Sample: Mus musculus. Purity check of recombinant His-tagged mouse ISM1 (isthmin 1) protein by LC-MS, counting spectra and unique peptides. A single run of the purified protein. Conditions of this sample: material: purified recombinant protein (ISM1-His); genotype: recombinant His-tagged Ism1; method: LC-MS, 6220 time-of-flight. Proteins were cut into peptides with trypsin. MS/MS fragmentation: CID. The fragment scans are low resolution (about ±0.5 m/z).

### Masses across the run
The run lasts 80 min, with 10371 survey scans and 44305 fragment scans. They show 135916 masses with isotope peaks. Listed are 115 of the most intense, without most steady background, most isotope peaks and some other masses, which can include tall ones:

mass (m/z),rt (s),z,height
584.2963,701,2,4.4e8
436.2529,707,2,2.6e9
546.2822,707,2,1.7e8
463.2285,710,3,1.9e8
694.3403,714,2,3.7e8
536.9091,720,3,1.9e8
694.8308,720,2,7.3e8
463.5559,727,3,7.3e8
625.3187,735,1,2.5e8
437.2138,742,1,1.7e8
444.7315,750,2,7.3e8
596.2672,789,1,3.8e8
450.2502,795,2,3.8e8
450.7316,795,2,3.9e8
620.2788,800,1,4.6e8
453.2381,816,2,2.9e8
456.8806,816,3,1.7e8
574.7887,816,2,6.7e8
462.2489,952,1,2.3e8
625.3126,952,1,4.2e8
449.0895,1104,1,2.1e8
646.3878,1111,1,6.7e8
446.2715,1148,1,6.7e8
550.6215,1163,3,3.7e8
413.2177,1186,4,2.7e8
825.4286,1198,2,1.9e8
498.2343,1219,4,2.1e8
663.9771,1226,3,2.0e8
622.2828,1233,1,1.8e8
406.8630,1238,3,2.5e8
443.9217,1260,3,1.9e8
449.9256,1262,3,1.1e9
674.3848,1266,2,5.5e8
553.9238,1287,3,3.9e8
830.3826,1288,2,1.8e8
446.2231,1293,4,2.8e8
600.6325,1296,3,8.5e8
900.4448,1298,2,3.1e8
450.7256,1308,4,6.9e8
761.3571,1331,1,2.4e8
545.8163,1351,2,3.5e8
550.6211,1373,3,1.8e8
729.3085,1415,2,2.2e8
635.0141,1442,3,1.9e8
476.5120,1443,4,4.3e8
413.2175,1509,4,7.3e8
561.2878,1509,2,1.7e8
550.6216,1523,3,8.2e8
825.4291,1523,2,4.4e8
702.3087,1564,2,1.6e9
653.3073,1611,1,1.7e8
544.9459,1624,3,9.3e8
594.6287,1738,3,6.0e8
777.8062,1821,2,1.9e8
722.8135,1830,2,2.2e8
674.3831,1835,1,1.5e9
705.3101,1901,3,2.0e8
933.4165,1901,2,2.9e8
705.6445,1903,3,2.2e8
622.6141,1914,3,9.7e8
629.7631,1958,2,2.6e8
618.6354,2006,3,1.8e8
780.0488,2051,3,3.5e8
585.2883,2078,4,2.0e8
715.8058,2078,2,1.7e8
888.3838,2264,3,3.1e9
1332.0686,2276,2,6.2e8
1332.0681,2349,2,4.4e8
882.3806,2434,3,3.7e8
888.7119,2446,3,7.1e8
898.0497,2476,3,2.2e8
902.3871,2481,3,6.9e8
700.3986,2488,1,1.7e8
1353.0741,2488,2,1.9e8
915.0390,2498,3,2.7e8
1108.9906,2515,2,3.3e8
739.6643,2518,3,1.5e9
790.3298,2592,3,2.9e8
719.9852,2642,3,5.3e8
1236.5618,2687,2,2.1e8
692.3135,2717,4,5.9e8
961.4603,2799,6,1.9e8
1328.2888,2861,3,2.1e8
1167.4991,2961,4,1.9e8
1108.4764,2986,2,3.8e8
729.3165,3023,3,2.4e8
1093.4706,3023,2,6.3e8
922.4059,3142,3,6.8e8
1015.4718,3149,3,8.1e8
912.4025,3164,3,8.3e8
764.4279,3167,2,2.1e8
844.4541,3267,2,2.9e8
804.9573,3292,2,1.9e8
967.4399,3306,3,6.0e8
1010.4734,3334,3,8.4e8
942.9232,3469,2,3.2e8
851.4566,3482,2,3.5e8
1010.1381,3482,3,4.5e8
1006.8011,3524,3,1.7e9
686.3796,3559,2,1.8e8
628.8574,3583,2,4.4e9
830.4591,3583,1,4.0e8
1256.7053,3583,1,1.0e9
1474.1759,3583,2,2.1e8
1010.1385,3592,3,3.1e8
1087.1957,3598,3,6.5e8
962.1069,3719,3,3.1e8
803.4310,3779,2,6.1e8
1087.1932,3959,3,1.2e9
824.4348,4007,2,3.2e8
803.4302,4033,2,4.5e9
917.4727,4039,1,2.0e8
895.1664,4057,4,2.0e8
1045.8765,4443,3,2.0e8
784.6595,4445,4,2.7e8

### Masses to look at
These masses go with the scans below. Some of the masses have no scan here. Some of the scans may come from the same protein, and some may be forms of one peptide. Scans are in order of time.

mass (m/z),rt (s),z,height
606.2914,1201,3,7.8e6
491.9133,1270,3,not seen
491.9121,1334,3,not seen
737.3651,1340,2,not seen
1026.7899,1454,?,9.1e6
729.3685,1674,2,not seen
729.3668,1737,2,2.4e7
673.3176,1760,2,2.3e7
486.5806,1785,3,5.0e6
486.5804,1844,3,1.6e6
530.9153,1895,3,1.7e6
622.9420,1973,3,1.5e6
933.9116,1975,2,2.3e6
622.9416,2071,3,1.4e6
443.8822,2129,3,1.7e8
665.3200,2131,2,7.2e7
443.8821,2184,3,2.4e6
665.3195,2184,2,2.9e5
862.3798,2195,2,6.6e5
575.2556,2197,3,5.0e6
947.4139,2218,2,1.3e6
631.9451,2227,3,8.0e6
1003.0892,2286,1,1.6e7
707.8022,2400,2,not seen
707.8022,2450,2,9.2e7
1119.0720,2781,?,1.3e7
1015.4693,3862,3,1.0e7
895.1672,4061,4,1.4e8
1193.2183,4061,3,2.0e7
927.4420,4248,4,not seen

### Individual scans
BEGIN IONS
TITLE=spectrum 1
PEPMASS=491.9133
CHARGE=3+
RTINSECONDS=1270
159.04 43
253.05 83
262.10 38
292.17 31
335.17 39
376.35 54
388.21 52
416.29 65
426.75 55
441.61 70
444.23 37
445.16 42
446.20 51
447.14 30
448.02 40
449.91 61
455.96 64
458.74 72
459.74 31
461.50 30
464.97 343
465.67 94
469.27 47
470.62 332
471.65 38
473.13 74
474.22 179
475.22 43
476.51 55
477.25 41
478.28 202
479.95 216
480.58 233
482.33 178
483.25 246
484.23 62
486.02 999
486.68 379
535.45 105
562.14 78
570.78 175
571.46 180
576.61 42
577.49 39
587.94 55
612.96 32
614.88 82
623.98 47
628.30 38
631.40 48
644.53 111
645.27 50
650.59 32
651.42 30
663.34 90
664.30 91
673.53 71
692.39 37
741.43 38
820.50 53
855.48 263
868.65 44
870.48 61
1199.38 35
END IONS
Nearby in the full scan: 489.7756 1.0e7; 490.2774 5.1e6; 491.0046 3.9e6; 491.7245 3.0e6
Leading candidate: WM[+15.9949]SC[+71.0371]KSEFLKK - 0.90
From: Isthmin-1 (Ism1, A2ATD1)
Marked peaks: 486.02 -> prec-H2O^3+, 470.62 -> b7^2+, 570.78 -> y9^2+, 644.53 -> y10^2+, 535.45 -> y4, 664.30 -> y5 or b10^2+, 376.35 -> y6^2+, 388.21 -> y3, 1199.38 -> b9

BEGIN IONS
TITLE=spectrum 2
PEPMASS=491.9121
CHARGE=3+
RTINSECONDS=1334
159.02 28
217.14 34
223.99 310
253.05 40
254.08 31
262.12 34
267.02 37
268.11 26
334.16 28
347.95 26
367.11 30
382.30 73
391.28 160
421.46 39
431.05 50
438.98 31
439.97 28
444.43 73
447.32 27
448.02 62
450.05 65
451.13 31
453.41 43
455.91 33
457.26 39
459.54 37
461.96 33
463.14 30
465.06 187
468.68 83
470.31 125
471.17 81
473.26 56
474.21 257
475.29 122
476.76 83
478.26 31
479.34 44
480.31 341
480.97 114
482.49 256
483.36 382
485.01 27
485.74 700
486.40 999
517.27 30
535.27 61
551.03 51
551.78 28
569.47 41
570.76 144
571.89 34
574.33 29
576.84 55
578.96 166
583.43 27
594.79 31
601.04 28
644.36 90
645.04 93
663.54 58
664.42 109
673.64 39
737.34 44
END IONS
Same precursor as scan 1. Recurring here: that scan's b7^2+, y9^2+ and y10^2+.
Leading candidate: WM[+15.9949]SC[+71.0371]KSEFLKK - 0.90
From: Isthmin-1 (Ism1, A2ATD1)
Marked peaks: 570.76 -> y9^2+, 470.31 -> b7^2+, 664.42 -> y5 or b10^2+, 644.36 -> y10^2+, 334.16 -> b2

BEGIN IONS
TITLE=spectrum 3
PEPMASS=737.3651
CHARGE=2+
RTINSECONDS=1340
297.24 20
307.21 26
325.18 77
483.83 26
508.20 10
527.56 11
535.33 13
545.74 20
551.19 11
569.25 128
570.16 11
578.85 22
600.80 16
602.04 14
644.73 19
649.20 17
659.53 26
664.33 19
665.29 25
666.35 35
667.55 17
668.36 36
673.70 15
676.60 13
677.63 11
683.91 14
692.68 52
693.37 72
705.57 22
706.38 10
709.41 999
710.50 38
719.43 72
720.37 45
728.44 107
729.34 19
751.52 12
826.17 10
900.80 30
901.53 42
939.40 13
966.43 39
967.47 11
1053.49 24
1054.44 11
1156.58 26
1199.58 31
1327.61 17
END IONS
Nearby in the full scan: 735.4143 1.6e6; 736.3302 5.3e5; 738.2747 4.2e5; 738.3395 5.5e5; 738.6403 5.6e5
Leading candidate: WM[+15.9949]SC[+71.0371]KSEFLKK - 0.90
From: Isthmin-1 (Ism1, A2ATD1)
Marked peaks: 728.44 -> prec-H2O^2+, 1199.58 -> b9, 1053.49 -> y8, 1054.44 -> y8 isotope

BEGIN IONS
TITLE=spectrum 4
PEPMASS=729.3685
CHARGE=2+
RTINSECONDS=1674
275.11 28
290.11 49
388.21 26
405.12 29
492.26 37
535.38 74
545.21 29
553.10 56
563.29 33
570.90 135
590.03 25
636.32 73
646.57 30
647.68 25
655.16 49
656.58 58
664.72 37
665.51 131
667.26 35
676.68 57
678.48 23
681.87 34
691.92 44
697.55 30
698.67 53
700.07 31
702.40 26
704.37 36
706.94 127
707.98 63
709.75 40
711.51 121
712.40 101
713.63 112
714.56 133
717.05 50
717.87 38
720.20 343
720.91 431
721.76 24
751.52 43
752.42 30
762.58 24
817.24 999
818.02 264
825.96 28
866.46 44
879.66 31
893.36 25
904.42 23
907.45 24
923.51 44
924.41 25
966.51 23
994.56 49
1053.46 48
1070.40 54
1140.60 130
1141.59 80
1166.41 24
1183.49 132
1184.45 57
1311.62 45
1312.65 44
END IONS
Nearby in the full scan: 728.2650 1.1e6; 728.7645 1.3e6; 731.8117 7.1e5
Relative to scan 1, the neutral mass is about 16.00 Da lighter. The peaks in common include that scan's y3, y4 and y9^2+. Shifted by that mass, divided by the ion's charge: that scan's b9 to 1183.49, y10^2+ to 636.32.
Leading candidate: WMSC[+71.0371]KSEFLKK - 0.90
From: Isthmin-1 (Ism1, A2ATD1)
Marked peaks: 720.20 -> prec-H2O^2+, 570.90 -> y9^2+, 1183.49 -> b9, 1140.60 -> y9, 1141.59 -> y9 isotope, 535.38 -> y4, 636.32 -> y10^2+, 1184.45 -> b9 isotope, 1070.40 -> b8, 290.11 -> a2, 1311.62 -> b10, 1312.65 -> b10 isotope, 751.52 -> y6, 405.12 -> b3, 275.11 -> y2, 388.21 -> y3, 1166.41 -> b9-NH3

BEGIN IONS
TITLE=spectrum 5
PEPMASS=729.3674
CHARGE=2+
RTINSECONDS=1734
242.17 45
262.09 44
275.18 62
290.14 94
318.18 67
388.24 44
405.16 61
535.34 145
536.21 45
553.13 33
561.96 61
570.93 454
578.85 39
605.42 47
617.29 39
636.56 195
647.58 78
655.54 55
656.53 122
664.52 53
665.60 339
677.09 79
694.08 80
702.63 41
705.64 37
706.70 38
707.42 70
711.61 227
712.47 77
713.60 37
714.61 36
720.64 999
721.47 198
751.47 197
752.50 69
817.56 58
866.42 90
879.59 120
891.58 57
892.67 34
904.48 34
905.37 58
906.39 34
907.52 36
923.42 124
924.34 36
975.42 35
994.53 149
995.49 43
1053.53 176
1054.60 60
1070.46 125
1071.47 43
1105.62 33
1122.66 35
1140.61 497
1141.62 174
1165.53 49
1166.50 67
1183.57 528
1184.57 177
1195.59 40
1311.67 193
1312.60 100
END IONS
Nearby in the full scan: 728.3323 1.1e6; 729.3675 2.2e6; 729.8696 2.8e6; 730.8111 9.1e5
The same precursor as scan 4. Shared peaks include scan 4's b10, y2, y3, y4, y6, y9, y9^2+ and y10^2+.
Leading candidate: WMSC[+71.0371]KSEFLKK - 0.90
From: Isthmin-1 (Ism1, A2ATD1)
Marked peaks: 720.64 -> prec-H2O^2+, 1183.57 -> b9, 1140.61 -> y9, 570.93 -> y9^2+, 751.47 -> y6, 636.56 -> y10^2+, 1311.67 -> b10, 1184.57 -> b9 isotope, 1053.53 -> y8, 1141.62 -> y9 isotope, 535.34 -> y4, 1070.46 -> b8, 923.42 -> b7, 656.53 -> b10^2+, 879.59 -> y7, 1312.60 -> b10 isotope, 290.14 -> a2, 707.42 -> b5, 752.50 -> y6 isotope, 1166.50 -> b9-NH3, 318.18 -> b2, 275.18 -> y2, 405.16 -> b3, 1054.60 -> y8 isotope, 905.37 -> b7-H2O, 664.52 -> y5, 1165.53 -> b9-H2O, 536.21 -> y4 isotope, 388.24 -> y3, 1071.47 -> b8 isotope, 924.34 -> b7 isotope, 1122.66 -> y9-H2O

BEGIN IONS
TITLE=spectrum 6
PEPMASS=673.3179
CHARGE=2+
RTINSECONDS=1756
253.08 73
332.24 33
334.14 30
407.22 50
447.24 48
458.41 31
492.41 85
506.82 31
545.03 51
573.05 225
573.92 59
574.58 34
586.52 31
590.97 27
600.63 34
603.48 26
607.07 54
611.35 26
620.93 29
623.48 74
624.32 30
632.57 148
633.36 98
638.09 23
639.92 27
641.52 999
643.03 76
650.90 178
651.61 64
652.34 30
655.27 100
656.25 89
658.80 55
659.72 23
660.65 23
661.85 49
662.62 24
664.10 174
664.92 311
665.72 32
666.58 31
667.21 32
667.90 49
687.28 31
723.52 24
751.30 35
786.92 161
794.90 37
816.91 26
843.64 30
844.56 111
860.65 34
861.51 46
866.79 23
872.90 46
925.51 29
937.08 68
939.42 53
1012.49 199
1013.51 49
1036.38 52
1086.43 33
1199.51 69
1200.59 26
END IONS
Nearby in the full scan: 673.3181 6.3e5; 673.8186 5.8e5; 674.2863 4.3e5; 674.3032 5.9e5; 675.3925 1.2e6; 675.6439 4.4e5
Leading candidate: WM[+15.9949]SC[+71.0371]KSEFLK - 0.85
From: Isthmin-1 (Ism1, A2ATD1)
Marked peaks: 1012.49 -> y8, 664.10 -> prec-H2O^2+, 623.48 -> y5, 1199.51 -> b9, 939.42 -> b7, 407.22 -> y3, 1013.51 -> y8 isotope, 1086.43 -> b8, 624.32 -> y5 isotope, 334.14 -> b2, 925.51 -> y7, 1200.59 -> b9 isotope

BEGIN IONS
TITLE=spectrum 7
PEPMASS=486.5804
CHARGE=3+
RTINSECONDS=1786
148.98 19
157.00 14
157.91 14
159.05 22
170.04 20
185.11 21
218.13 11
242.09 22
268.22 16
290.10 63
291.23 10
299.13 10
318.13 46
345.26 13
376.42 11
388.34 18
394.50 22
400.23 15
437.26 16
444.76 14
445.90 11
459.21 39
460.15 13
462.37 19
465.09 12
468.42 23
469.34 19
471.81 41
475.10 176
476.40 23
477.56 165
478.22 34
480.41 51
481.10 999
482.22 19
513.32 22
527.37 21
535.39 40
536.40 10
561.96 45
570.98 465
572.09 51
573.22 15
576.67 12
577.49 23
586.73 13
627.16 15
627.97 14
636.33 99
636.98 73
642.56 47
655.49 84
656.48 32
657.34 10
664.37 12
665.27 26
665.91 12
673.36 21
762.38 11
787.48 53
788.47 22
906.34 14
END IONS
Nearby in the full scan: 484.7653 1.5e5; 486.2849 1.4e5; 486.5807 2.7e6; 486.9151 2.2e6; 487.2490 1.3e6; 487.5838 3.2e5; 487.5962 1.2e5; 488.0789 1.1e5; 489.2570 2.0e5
The same neutral mass as scan 5, at another charge. The peaks in common include that scan's b2, y4, y9^2+ and y10^2+.
Leading candidate: WMSC[+71.0371]KSEFLKK - 0.90
From: Isthmin-1 (Ism1, A2ATD1)
Marked peaks: 570.98 -> y9^2+, 636.33 -> y10^2+, 318.13 -> b2, 535.39 -> y4, 536.40 -> y4 isotope

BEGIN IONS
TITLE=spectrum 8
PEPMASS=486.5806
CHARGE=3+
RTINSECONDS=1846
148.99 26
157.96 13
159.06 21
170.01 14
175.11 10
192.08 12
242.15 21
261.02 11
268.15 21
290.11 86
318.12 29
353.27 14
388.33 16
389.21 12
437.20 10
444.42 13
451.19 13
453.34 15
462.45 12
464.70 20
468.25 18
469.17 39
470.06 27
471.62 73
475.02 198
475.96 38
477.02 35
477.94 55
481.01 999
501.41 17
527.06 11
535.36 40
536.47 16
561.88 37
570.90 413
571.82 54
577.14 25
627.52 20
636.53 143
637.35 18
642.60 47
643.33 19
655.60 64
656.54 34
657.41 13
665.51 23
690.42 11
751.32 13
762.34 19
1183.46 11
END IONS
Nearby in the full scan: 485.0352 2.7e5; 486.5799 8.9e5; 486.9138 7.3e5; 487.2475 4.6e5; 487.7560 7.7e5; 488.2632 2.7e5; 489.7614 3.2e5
The same neutral mass as scan 5, in a different charge state, but 2 min later. Recurring here: that scan's b2, y4, y9^2+ and y10^2+.
Leading candidate: WMSC[+71.0371]KSEFLKK - 0.90
From: Isthmin-1 (Ism1, A2ATD1)
Marked peaks: 481.01 -> prec-H2O^3+, 570.90 -> y9^2+, 636.53 -> y10^2+, 290.11 -> a2, 535.36 -> y4, 561.88 -> y9-H2O^2+, 318.12 -> b2, 268.15 -> y4^2+, 627.52 -> y10-H2O^2+, 536.47 -> y4 isotope

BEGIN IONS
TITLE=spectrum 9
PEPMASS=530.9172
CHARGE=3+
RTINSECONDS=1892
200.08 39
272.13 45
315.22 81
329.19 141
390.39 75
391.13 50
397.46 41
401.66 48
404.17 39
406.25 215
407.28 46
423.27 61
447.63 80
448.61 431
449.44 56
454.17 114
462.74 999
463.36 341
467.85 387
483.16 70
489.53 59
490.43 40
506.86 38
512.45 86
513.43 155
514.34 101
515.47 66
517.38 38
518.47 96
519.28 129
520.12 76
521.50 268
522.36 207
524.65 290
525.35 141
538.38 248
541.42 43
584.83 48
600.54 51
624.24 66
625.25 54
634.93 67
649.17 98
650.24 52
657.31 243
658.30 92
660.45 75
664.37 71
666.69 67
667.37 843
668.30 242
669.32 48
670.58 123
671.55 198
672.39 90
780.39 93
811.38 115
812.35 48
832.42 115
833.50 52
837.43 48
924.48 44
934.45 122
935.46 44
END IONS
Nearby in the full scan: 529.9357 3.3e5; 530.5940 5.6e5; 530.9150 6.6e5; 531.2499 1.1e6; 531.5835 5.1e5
Leading candidate: DRPNC[+71.0371]PGIEDTFR - 0.90
From: Isthmin-1 (Ism1, A2ATD1)
Marked peaks: 462.74 -> b8^2+, 667.37 -> y5, 467.85 -> y8^2+, 538.38 -> y4, 657.31 -> b5, 668.30 -> y5 isotope, 406.25 -> b7^2+ or y3-NH3, 329.19 -> b5^2+, 934.45 -> y8, 811.38 -> b7, 518.47 -> b9-H2O^2+, 780.39 -> y6, 658.30 -> b5 isotope, 660.45 -> y11^2+, 423.27 -> y3, 584.83 -> b10^2+, 837.43 -> y7, 812.35 -> b7 isotope, 272.13 -> b2, 935.46 -> y8 isotope, 924.48 -> b8

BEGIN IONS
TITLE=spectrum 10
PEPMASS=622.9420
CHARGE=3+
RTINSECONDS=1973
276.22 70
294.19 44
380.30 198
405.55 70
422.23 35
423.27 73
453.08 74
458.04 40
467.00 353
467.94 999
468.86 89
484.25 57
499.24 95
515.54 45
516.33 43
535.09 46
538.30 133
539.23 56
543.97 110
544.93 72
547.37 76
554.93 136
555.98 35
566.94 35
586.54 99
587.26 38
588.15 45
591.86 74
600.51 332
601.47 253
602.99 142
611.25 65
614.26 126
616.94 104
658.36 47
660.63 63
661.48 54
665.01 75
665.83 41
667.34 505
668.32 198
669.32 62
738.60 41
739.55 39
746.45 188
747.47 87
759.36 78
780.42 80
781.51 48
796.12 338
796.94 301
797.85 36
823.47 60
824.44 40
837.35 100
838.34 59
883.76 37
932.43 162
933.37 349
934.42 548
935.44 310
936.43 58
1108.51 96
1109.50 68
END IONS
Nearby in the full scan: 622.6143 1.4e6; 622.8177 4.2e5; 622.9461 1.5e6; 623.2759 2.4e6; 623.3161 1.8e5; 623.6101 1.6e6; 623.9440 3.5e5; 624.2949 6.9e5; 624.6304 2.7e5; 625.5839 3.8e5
Compared with scan 9, the neutral mass is about 276.07 Da heavier. Recurring here: that scan's y3, y4, y5, y6, y7, y8 and y8^2+. Moved by the same mass, divided by the ion's charge: that scan's b5 to 933.37 (b7 here), b5^2+ to 467.00 (b7^2+ here), b8^2+ to 600.51 (b10^2+ here).
Leading candidate: TC[+71.0371]DRPN[+0.9840]C[+71.0371]PGIEDTFR - 0.85
From: Isthmin-1 (Ism1, A2ATD1)
Marked peaks: 467.94 -> y8^2+, 934.42 -> y8, 667.34 -> y5, 467.00 -> b7^2+, 933.37 -> b7, 796.12 -> y13^2+, 600.51 -> b10^2+, 935.44 -> y8 isotope, 380.30 -> b6^2+, 668.32 -> y5 isotope, 554.93 -> y9^2+, 538.30 -> y4, 616.94 -> prec-H2O^3+, 837.35 -> y7, 1108.51 -> y9, 780.42 -> y6, 759.36 -> b6, 547.37 -> b4, 423.27 -> y3, 276.22 -> b2, 1109.50 -> y9 isotope, 838.34 -> y7 isotope, 539.23 -> y4 isotope, 781.51 -> y6 isotope

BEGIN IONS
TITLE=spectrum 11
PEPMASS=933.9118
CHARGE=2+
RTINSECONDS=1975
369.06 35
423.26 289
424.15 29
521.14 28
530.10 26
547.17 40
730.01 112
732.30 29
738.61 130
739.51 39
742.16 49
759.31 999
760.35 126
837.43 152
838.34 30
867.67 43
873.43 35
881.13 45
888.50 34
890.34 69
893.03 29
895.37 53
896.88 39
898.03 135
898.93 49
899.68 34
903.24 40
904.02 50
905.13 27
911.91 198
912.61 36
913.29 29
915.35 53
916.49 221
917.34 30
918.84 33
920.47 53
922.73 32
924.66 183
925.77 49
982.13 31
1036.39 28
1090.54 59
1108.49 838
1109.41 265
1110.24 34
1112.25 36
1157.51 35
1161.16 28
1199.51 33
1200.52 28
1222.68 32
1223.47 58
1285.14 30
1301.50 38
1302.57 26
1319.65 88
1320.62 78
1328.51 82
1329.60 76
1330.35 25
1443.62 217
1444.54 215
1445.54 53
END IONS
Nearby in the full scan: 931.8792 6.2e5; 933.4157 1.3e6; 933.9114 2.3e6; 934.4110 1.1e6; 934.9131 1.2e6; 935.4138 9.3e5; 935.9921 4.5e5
Same neutral mass as scan 10, at another charge and at about the same time. Recurring here: scan 10's b4, b6, y3, y7 and y9.
Leading candidate: TC[+71.0371]DRPN[+0.9840]C[+71.0371]PGIEDTFR - 0.90
From: Isthmin-1 (Ism1, A2ATD1)
Marked peaks: 759.31 -> b6, 1108.49 -> y9, 423.26 -> y3, 1109.41 -> y9 isotope, 916.49 -> y8-H2O, 924.66 -> prec-H2O^2+, 837.43 -> y7, 760.35 -> b6 isotope, 730.01 -> y12-H2O^2+, 1329.60 -> b11, 1090.54 -> y9-H2O, 1223.47 -> y10, 915.35 -> b7-H2O, 547.17 -> b4, 838.34 -> y7 isotope, 917.34 -> y8-H2O isotope, 424.15 -> y3 isotope, 1200.52 -> b10

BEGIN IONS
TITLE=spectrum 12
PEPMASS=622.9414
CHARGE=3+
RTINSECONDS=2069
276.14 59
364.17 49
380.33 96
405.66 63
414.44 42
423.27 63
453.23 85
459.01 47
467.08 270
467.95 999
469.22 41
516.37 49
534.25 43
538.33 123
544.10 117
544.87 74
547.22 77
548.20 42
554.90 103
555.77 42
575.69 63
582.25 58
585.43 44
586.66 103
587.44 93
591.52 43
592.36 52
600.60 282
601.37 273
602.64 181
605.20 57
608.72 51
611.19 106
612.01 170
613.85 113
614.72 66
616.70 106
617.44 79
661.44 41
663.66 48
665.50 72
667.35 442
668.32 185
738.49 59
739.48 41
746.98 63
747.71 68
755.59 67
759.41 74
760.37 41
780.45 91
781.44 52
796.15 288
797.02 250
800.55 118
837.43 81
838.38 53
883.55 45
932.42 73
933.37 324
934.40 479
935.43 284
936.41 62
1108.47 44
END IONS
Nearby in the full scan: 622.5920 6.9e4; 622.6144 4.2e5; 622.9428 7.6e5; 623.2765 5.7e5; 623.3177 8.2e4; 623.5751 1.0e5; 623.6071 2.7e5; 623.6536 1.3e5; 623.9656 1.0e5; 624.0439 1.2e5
The same precursor as scan 10, but 2 min later. The peaks in common include that scan's y4, y5, y6, y7, y8, y8^2+, y9 and y9^2+.
Leading candidate: TC[+71.0371]DRPN[+0.9840]C[+71.0371]PGIEDTFR - 0.85
From: Isthmin-1 (Ism1, A2ATD1)
Marked peaks: 467.95 -> y8^2+, 934.40 -> y8, 667.35 -> y5, 933.37 -> b7, 935.43 -> y8 isotope, 467.08 -> b7^2+, 668.32 -> y5 isotope, 538.33 -> y4, 544.10 -> b9^2+, 554.90 -> y9^2+, 380.33 -> b6^2+, 780.45 -> y6, 837.43 -> y7, 547.22 -> b4, 759.41 -> b6, 665.50 -> b11^2+, 423.27 -> y3, 276.14 -> b2, 838.38 -> y7 isotope, 781.44 -> y6 isotope, 883.55 -> y14^2+, 1108.47 -> y9, 760.37 -> b6 isotope

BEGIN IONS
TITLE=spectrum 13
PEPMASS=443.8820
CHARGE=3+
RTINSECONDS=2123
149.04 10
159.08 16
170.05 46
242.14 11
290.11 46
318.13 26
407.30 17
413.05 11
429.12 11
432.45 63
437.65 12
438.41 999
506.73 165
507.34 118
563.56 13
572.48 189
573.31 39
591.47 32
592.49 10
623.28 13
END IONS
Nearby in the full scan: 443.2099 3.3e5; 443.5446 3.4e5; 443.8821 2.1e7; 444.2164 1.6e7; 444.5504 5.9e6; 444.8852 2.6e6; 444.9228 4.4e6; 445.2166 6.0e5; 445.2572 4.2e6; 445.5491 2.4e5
Against scan 7, the neutral mass is about 128.10 Da lighter. Shared peaks include that scan's b2. Shifted by that mass, divided by the ion's charge: that scan's y9^2+ to 506.73 (y8^2+ here), y10^2+ to 572.48 (y9^2+ here).
Leading candidate: WMSC[+71.0371]KSEFLK - 0.90
From: Isthmin-1 (Ism1, A2ATD1)
Marked peaks: 572.48 -> y9^2+, 506.73 -> y8^2+, 318.13 -> b2

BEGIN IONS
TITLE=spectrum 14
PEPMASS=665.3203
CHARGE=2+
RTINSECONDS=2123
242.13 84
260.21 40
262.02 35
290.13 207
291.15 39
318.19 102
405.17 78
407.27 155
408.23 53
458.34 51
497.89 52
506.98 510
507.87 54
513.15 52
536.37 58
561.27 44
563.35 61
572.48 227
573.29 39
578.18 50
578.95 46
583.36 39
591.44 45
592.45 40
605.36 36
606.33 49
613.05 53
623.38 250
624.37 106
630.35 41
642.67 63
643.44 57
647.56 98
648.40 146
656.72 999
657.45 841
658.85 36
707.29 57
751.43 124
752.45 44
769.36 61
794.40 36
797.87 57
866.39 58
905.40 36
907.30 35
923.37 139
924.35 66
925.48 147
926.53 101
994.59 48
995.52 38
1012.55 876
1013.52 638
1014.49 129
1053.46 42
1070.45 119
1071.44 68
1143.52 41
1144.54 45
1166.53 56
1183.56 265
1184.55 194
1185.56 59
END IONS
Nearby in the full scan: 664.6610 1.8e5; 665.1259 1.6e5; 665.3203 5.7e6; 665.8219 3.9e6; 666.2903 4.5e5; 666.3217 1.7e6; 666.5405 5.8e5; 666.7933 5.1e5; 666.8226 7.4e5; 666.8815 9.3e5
The same neutral mass as scan 13, in a different charge state and at about the same time. Recurring here: scan 13's b2, y8^2+ and y9^2+.
Leading candidate: WMSC[+71.0371]KSEFLK - 0.90
From: Isthmin-1 (Ism1, A2ATD1)
Marked peaks: 656.72 -> prec-H2O^2+, 1012.55 -> y8, 1013.52 -> y8 isotope, 506.98 -> y8^2+, 1183.56 -> b9, 623.38 -> y5, 572.48 -> y9^2+, 290.13 -> a2, 1184.55 -> b9 isotope, 407.27 -> y3, 925.48 -> y7, 923.37 -> b7, 751.43 -> y6, 1070.45 -> b8, 624.37 -> y5 isotope, 318.19 -> b2, 926.53 -> y7 isotope, 242.13 -> y2-H2O, 405.17 -> b3, 1071.44 -> b8 isotope, 924.35 -> b7 isotope, 536.37 -> y4, 707.29 -> b5, 1166.53 -> b9-NH3, 408.23 -> y3 isotope, 606.33 -> y5-NH3, 994.59 -> y8-H2O, 752.45 -> y6 isotope, 561.27 -> b4-H2O, 1053.46 -> b8-NH3, 1143.52 -> y9, 260.21 -> y2, 794.40 -> b6, 605.36 -> y5-H2O, 905.40 -> b7-H2O

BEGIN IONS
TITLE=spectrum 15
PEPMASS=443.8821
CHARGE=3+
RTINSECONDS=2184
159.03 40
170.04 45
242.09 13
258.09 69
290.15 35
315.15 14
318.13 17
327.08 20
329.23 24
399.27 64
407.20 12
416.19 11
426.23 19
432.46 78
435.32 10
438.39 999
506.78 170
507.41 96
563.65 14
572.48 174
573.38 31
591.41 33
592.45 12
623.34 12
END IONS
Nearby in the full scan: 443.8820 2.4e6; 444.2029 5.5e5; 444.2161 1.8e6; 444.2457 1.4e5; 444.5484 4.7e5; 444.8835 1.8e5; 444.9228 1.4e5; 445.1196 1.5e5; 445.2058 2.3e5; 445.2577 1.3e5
Leading candidate: WMSC[+71.0371]KSEFLK - 0.90
From: Isthmin-1 (Ism1, A2ATD1)
Marked peaks: 572.48 -> y9^2+, 506.78 -> y8^2+

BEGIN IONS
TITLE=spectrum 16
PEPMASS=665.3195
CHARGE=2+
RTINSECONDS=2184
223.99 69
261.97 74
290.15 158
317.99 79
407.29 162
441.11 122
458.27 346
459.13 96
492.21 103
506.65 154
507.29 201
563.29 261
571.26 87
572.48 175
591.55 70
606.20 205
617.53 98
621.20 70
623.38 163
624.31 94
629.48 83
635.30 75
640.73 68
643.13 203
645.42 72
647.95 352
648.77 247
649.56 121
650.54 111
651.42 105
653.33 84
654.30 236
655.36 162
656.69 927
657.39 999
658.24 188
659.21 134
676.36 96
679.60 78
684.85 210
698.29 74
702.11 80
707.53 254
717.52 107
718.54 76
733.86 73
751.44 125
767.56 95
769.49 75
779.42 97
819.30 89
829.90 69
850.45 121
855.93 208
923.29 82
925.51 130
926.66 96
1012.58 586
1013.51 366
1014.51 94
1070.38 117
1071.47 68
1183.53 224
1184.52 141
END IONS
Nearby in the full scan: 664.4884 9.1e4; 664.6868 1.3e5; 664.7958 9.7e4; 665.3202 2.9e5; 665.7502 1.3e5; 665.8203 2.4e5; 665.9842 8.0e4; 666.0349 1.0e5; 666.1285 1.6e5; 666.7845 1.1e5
The same precursor as scan 14. The peaks in common include that scan's b8, b9, y3, y5, y6, y7, y8 and y9^2+.
Leading candidate: WMSC[+71.0371]KSEFLK - 0.90
From: Isthmin-1 (Ism1, A2ATD1)
Marked peaks: 656.69 -> prec-H2O^2+, 1012.58 -> y8, 1013.51 -> y8 isotope, 1183.53 -> b9, 572.48 -> y9^2+, 623.38 -> y5, 407.29 -> y3, 290.15 -> a2, 1184.52 -> b9 isotope, 925.51 -> y7, 751.44 -> y6, 1070.38 -> b8, 926.66 -> y7 isotope, 923.29 -> b7, 1071.47 -> b8 isotope

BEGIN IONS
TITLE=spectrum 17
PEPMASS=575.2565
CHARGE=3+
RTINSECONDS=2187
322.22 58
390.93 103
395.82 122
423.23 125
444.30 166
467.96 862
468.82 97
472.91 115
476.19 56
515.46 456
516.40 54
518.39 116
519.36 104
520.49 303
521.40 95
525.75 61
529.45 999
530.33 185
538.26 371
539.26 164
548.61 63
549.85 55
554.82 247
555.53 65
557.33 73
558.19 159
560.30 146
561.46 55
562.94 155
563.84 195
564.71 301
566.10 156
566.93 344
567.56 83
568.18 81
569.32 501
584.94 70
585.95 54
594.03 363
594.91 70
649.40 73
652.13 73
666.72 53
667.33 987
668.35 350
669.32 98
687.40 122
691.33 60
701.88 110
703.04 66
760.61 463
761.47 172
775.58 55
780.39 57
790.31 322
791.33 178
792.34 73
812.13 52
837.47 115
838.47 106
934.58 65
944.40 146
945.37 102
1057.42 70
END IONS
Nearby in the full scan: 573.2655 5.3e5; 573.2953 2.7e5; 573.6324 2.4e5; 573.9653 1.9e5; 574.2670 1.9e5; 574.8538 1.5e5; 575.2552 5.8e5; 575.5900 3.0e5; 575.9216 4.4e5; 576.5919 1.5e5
Compared with scan 9, this peptide measures about 133.02 Da heavier. The peaks in common include scan 9's y3, y4, y5, y6, y7, y8 and y8^2+. Shifted by that mass, divided by the ion's charge: scan 9's b5 to 790.31 (b7 here), b5^2+ to 395.82 (b7^2+ here), b7 to 944.40 (b9 here), b8 to 1057.42 (b10 here), b8^2+ to 529.45 (b10^2+ here).
Leading candidate: TCDRPNCPGIEDTFR - 0.90
From: Isthmin-1 (Ism1, A2ATD1)
Marked peaks: 529.45 -> b10^2+, 667.33 -> y5, 467.96 -> y8^2+, 569.32 -> prec-H2O^3+, 760.61 -> y13^2+, 538.26 -> y4, 594.03 -> b11^2+, 668.35 -> y5 isotope, 790.31 -> b7, 791.33 -> b7 isotope, 444.30 -> b8^2+, 539.26 -> y4 isotope, 944.40 -> b9, 423.23 -> y3, 687.40 -> b6, 395.82 -> b7^2+, 472.91 -> b9^2+, 837.47 -> y7, 701.88 -> b13^2+, 390.93 -> y6^2+, 945.37 -> b9 isotope, 649.40 -> y5-H2O, 1057.42 -> b10, 584.94 -> b11-H2O^2+, 934.58 -> y8, 322.22 -> y2, 780.39 -> y6, 476.19 -> b4, 775.58 -> b14^2+, 812.13 -> y14^2+

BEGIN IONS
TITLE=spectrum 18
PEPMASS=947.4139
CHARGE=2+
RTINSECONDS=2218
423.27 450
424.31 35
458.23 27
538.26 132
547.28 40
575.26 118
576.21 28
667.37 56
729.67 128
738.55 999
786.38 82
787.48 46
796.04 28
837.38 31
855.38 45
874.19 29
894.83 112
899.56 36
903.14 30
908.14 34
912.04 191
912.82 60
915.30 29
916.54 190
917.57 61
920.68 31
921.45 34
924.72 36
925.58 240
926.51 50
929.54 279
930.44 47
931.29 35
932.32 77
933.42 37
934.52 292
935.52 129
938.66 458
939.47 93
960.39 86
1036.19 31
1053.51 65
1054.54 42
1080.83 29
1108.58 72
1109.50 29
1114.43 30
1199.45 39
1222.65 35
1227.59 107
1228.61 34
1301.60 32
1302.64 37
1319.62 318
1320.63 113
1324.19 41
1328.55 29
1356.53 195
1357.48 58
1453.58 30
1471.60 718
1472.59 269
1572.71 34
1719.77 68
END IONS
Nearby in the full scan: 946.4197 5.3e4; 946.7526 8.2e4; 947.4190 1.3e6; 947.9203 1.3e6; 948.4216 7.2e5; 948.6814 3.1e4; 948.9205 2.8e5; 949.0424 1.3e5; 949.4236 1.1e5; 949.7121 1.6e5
Leading candidate: [+27.9949]-TC[+71.0371]DRPNC[+71.0371]PGIEDTFR - 0.40
From: Isthmin-1 (Ism1, A2ATD1), if the peptide is right
Marked peaks: 738.55 -> y12^2+, 1471.60 -> b12, 938.66 -> prec-H2O^2+, 423.27 -> y3, 1319.62 -> y11, 934.52 -> y8, 1472.59 -> b12 isotope, 1356.53 -> b11, 916.54 -> y8-H2O, 538.26 -> y4, 935.52 -> y8 isotope, 729.67 -> y12-H2O^2+, 575.26 -> b4, 1320.63 -> y11 isotope, 1227.59 -> b10, 960.39 -> b7, 786.38 -> b6, 1108.58 -> y9, 1719.77 -> b14, 917.57 -> y8-H2O isotope, 1357.48 -> b11 isotope, 667.37 -> y5, 787.48 -> b6 isotope, 547.28 -> a4, 1302.64 -> y11-NH3, 424.31 -> y3 isotope, 1222.65 -> y10, 1228.61 -> b10 isotope, 1301.60 -> y11-H2O, 837.38 -> y7, 1114.43 -> b9, 1453.58 -> b12-H2O, 1109.50 -> y9 isotope, 576.21 -> b4 isotope, 796.04 -> y13^2+

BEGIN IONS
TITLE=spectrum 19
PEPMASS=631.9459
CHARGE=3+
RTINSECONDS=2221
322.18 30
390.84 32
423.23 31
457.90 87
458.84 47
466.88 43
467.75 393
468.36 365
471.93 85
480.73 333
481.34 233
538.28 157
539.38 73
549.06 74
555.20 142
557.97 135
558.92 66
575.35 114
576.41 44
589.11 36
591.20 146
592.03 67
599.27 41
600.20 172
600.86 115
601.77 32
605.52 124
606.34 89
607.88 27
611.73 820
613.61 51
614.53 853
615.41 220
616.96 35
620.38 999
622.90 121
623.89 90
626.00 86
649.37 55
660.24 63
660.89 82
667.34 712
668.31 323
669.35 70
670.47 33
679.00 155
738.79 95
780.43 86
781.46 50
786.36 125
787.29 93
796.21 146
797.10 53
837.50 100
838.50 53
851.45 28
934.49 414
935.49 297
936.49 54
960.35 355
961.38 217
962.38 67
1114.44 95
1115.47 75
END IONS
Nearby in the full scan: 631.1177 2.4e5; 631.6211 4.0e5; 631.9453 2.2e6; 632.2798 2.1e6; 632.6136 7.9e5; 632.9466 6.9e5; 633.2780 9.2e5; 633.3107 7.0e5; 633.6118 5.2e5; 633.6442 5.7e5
Leading candidate: [+27.9949]-TC[+71.0371]DRPNC[+71.0371]PGIEDTFR - 0.40
From: Isthmin-1 (Ism1, A2ATD1), if the peptide is right
Marked peaks: 614.53 -> b10^2+, 611.73 -> y10^2+, 667.34 -> y5, 934.49 -> y8, 467.75 -> y8^2+, 960.35 -> b7, 480.73 -> b7^2+, 668.31 -> y5 isotope, 935.49 -> y8 isotope, 961.38 -> b7 isotope, 538.28 -> y4, 679.00 -> b11^2+, 796.21 -> y13^2+, 555.20 -> y9^2+, 557.97 -> b9^2+, 786.36 -> b6, 605.52 -> b10-H2O^2+, 575.35 -> b4, 837.50 -> y7, 738.79 -> y12^2+, 1114.44 -> b9, 780.43 -> y6, 626.00 -> prec-H2O^3+, 471.93 -> b7-H2O^2+, 1115.47 -> b9 isotope, 539.38 -> y4 isotope, 660.24 -> y11^2+, 649.37 -> y5-H2O, 838.50 -> y7 isotope, 781.46 -> y6 isotope, 576.41 -> b4 isotope, 390.84 -> y6^2+, 423.23 -> y3, 322.18 -> y2, 851.45 -> b14-H2O^2+

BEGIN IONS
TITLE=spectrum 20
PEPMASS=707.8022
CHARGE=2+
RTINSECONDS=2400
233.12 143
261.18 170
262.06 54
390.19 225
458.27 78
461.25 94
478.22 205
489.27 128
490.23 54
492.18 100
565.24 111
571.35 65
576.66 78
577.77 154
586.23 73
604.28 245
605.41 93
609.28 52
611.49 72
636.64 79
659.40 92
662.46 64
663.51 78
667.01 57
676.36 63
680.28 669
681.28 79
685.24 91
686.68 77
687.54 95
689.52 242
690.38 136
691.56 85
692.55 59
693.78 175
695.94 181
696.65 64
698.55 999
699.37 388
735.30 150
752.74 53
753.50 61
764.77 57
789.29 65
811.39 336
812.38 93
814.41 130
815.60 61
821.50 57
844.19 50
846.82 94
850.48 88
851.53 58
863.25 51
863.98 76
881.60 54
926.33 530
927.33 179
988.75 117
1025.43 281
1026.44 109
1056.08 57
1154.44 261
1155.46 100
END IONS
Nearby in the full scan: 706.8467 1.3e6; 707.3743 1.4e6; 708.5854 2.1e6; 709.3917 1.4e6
Leading candidate: LFEVDMDSC[+71.0371]ER - 0.90
From: Isthmin-1 (Ism1, A2ATD1)
Marked peaks: 698.55 -> prec-H2O^2+, 680.28 -> y5, 926.33 -> y7, 811.39 -> y6, 1025.43 -> y8, 1154.44 -> y9, 604.28 -> b5, 390.19 -> b3, 478.22 -> y3, 927.33 -> y7 isotope, 261.18 -> b2, 577.77 -> y9^2+, 735.30 -> b6, 233.12 -> a2, 489.27 -> b4, 565.24 -> y4, 1026.44 -> y8 isotope, 1155.46 -> y9 isotope, 461.25 -> a4, 812.38 -> y6 isotope, 605.41 -> b5 isotope, 850.48 -> b7, 681.28 -> y5 isotope, 586.23 -> b5-H2O, 851.53 -> b7 isotope, 490.23 -> b4 isotope

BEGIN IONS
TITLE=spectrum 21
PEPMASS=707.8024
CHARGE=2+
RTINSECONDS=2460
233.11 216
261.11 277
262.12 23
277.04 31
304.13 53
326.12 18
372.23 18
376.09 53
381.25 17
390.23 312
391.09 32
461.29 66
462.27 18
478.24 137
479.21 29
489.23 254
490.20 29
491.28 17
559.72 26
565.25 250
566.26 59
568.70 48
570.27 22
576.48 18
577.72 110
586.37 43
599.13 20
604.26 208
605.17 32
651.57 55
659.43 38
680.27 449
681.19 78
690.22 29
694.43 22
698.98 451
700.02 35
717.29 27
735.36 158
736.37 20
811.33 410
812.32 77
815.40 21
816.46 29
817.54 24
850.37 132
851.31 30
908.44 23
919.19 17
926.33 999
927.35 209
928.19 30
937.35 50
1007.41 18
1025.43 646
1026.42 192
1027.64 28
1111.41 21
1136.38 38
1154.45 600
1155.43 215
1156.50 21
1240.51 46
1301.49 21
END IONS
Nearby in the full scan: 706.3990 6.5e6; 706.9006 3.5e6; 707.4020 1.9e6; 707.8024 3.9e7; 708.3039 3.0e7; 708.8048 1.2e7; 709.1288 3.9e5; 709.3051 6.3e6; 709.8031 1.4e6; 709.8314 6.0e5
Same precursor as scan 20. Shared peaks include that scan's y3, y4, y5, y6, y7, y8, y9 and y9^2+.
Leading candidate: LFEVDMDSC[+71.0371]ER - 0.90
From: Isthmin-1 (Ism1, A2ATD1)
Marked peaks: 926.33 -> y7, 1025.43 -> y8, 1154.45 -> y9, 698.98 -> prec-H2O^2+, 680.27 -> y5, 811.33 -> y6, 390.23 -> b3, 261.11 -> b2, 489.23 -> b4, 565.25 -> y4, 233.11 -> a2, 1155.43 -> y9 isotope, 927.35 -> y7 isotope, 604.26 -> b5, 1026.42 -> y8 isotope, 735.36 -> b6, 478.24 -> y3, 850.37 -> b7, 577.72 -> y9^2+, 681.19 -> y5 isotope, 812.32 -> y6 isotope, 566.26 -> y4 isotope, 304.13 -> y2, 937.35 -> b8, 1240.51 -> b10, 586.37 -> b5-H2O, 1136.38 -> y9-H2O, 391.09 -> b3 isotope, 605.17 -> b5 isotope, 851.31 -> b7 isotope, 490.20 -> b4 isotope, 479.21 -> y3 isotope, 717.29 -> b6-H2O, 908.44 -> y7-H2O, 1301.49 -> y10, 1111.41 -> b9, 736.37 -> b6 isotope, 1007.41 -> y8-H2O, 372.23 -> b3-H2O

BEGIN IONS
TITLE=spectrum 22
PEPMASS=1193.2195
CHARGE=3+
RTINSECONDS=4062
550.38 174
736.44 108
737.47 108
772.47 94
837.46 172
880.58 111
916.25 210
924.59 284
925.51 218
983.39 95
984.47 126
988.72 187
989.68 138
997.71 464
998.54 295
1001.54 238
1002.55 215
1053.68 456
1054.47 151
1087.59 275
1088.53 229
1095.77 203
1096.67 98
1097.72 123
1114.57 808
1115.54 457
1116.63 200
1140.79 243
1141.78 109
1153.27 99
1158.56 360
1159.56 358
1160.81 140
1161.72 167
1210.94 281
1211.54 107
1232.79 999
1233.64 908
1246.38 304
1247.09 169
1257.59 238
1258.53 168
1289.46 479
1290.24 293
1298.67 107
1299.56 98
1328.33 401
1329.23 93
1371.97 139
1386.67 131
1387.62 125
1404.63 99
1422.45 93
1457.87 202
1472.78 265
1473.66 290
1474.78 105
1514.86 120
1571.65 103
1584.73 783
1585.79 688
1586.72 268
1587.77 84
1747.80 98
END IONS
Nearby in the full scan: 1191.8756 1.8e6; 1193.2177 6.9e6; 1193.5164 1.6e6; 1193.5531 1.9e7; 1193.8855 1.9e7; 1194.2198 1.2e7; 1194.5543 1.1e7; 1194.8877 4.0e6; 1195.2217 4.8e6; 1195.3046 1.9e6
Leading candidate: YMHKVINDLPSC[+71.0371]PC[+71.0371]SYPTEVAYSTADIFDR - 0.90
From: Isthmin-1 (Ism1, A2ATD1)
Marked peaks: 1232.79 -> y21^2+, 1114.57 -> b9, 1584.73 -> y14, 1585.79 -> y14 isotope, 1289.46 -> y22^2+, 997.71 -> b16^2+, 1115.54 -> b9 isotope, 1053.68 -> y18^2+, 1158.56 -> y10, 1246.38 -> b21^2+, 1473.66 -> b12 isotope, 924.59 -> y8, 1210.94 -> b20^2+, 1087.59 -> y9, 1472.78 -> b12, 1140.79 -> y19^2+, 1001.54 -> b8, 1257.59 -> y11, 1088.53 -> y9 isotope, 916.25 -> b15^2+, 988.72 -> b16-H2O^2+, 550.38 -> y4, 837.46 -> y7, 1258.53 -> y11 isotope, 1386.67 -> y12, 984.47 -> b8-NH3, 1387.62 -> y12 isotope, 1514.86 -> b26^2+, 736.44 -> y6, 1211.54 -> b10, 1298.67 -> b11, 1571.65 -> b27^2+, 1299.56 -> b11 isotope, 1747.80 -> y15, 772.47 -> b6

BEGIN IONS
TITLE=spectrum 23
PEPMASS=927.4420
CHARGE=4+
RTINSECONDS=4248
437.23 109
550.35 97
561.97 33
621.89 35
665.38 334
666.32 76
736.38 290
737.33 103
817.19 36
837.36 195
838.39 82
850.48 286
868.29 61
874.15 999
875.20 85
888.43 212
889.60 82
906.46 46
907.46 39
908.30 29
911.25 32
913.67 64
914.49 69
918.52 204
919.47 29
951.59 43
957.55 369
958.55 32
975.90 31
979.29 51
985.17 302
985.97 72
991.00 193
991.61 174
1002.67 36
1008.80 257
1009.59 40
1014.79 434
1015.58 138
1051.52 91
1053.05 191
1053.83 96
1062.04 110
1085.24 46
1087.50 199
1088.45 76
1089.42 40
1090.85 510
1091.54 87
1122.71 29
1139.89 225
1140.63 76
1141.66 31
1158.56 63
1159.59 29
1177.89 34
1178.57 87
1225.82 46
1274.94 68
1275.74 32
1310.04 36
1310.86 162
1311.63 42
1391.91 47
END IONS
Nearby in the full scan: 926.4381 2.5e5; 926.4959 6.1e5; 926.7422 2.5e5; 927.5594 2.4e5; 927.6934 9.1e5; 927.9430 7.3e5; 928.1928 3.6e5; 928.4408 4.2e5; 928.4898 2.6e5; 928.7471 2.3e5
Leading candidate: KYMHKVINDLPSC[+71.0371]PC[+71.0371]SYPTEVAYSTADIFDR isolated at M+1 - 0.70; alternatively KYMHKVIN[+0.9840]DLPSC[+71.0371]PC[+71.0371]SYPTEVAYSTADIFDR - 0.15
From: Isthmin-1 (Ism1, A2ATD1)
Marked peaks (first sequence): 874.15 -> b22^3+ or y15^2+, 1090.85 -> b28^3+, 1014.79 -> b26^3+, 957.55 -> b24^3+, 665.38 -> y5, 736.38 -> y6, 850.48 -> b21^3+, 1139.89 -> b29^3+, 1087.50 -> y9, 837.36 -> y7, 991.00 -> b25^3+, 437.23 -> y3, 737.33 -> y6 isotope, 550.35 -> y4, 838.39 -> y7 isotope, 1088.45 -> y9 isotope, 666.32 -> y5 isotope, 1158.56 -> y10, 1391.91 -> b23^2+, 906.46 -> y8-H2O, 621.89 -> b10^2+, 1159.59 -> y10 isotope

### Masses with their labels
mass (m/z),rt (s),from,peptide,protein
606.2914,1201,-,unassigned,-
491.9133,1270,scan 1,WM[+15.9949]SC[+71.0371]KSEFLKK,Ism1
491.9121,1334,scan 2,WM[+15.9949]SC[+71.0371]KSEFLKK,Ism1
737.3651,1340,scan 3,WM[+15.9949]SC[+71.0371]KSEFLKK,Ism1
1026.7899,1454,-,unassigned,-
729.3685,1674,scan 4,WMSC[+71.0371]KSEFLKK,Ism1
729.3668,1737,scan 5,WMSC[+71.0371]KSEFLKK,Ism1
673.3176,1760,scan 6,WM[+15.9949]SC[+71.0371]KSEFLK,Ism1
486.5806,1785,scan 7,WMSC[+71.0371]KSEFLKK,Ism1
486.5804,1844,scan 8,WMSC[+71.0371]KSEFLKK,Ism1
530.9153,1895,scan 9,DRPNC[+71.0371]PGIEDTFR,Ism1
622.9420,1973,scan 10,TC[+71.0371]DRPN[+0.9840]C[+71.0371]PGIEDTFR,Ism1
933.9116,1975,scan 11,TC[+71.0371]DRPN[+0.9840]C[+71.0371]PGIEDTFR,Ism1
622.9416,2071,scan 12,TC[+71.0371]DRPN[+0.9840]C[+71.0371]PGIEDTFR,Ism1
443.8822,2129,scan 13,WMSC[+71.0371]KSEFLK,Ism1
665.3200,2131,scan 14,WMSC[+71.0371]KSEFLK,Ism1
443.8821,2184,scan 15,WMSC[+71.0371]KSEFLK,Ism1
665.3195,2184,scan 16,WMSC[+71.0371]KSEFLK,Ism1
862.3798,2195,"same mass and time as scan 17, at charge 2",TCDRPNCPGIEDTFR,Ism1
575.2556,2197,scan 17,TCDRPNCPGIEDTFR,Ism1
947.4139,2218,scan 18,[+27.9949]-TC[+71.0371]DRPNC[+71.0371]PGIEDTFR (only a guess),"Ism1, if the peptide is right"
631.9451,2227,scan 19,[+27.9949]-TC[+71.0371]DRPNC[+71.0371]PGIEDTFR (only a guess),"Ism1, if the peptide is right"
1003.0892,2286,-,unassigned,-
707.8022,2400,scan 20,LFEVDMDSC[+71.0371]ER,Ism1
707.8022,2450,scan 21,LFEVDMDSC[+71.0371]ER,Ism1
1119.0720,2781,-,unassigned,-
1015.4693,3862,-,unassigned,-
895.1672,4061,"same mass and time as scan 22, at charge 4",YMHKVINDLPSC[+71.0371]PC[+71.0371]SYPTEVAYSTADIFDR,Ism1
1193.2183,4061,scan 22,YMHKVINDLPSC[+71.0371]PC[+71.0371]SYPTEVAYSTADIFDR,Ism1
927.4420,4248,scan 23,KYMHKVINDLPSC[+71.0371]PC[+71.0371]SYPTEVAYSTADIFDR isolated at M+1 (uncertain),Ism1

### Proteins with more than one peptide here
- Scans 1, 2, 3, 4, 5, 6, 7, 8, 9, 10, 11, 12, 13, 14, 15, 16, 17, 20, 21, 22 and 23: 7 peptides of Isthmin-1 (Ism1, A2ATD1). These scans cover residues 245-259 and 279-330 of its 454 residues. Scans 18 and 19 may belong here too.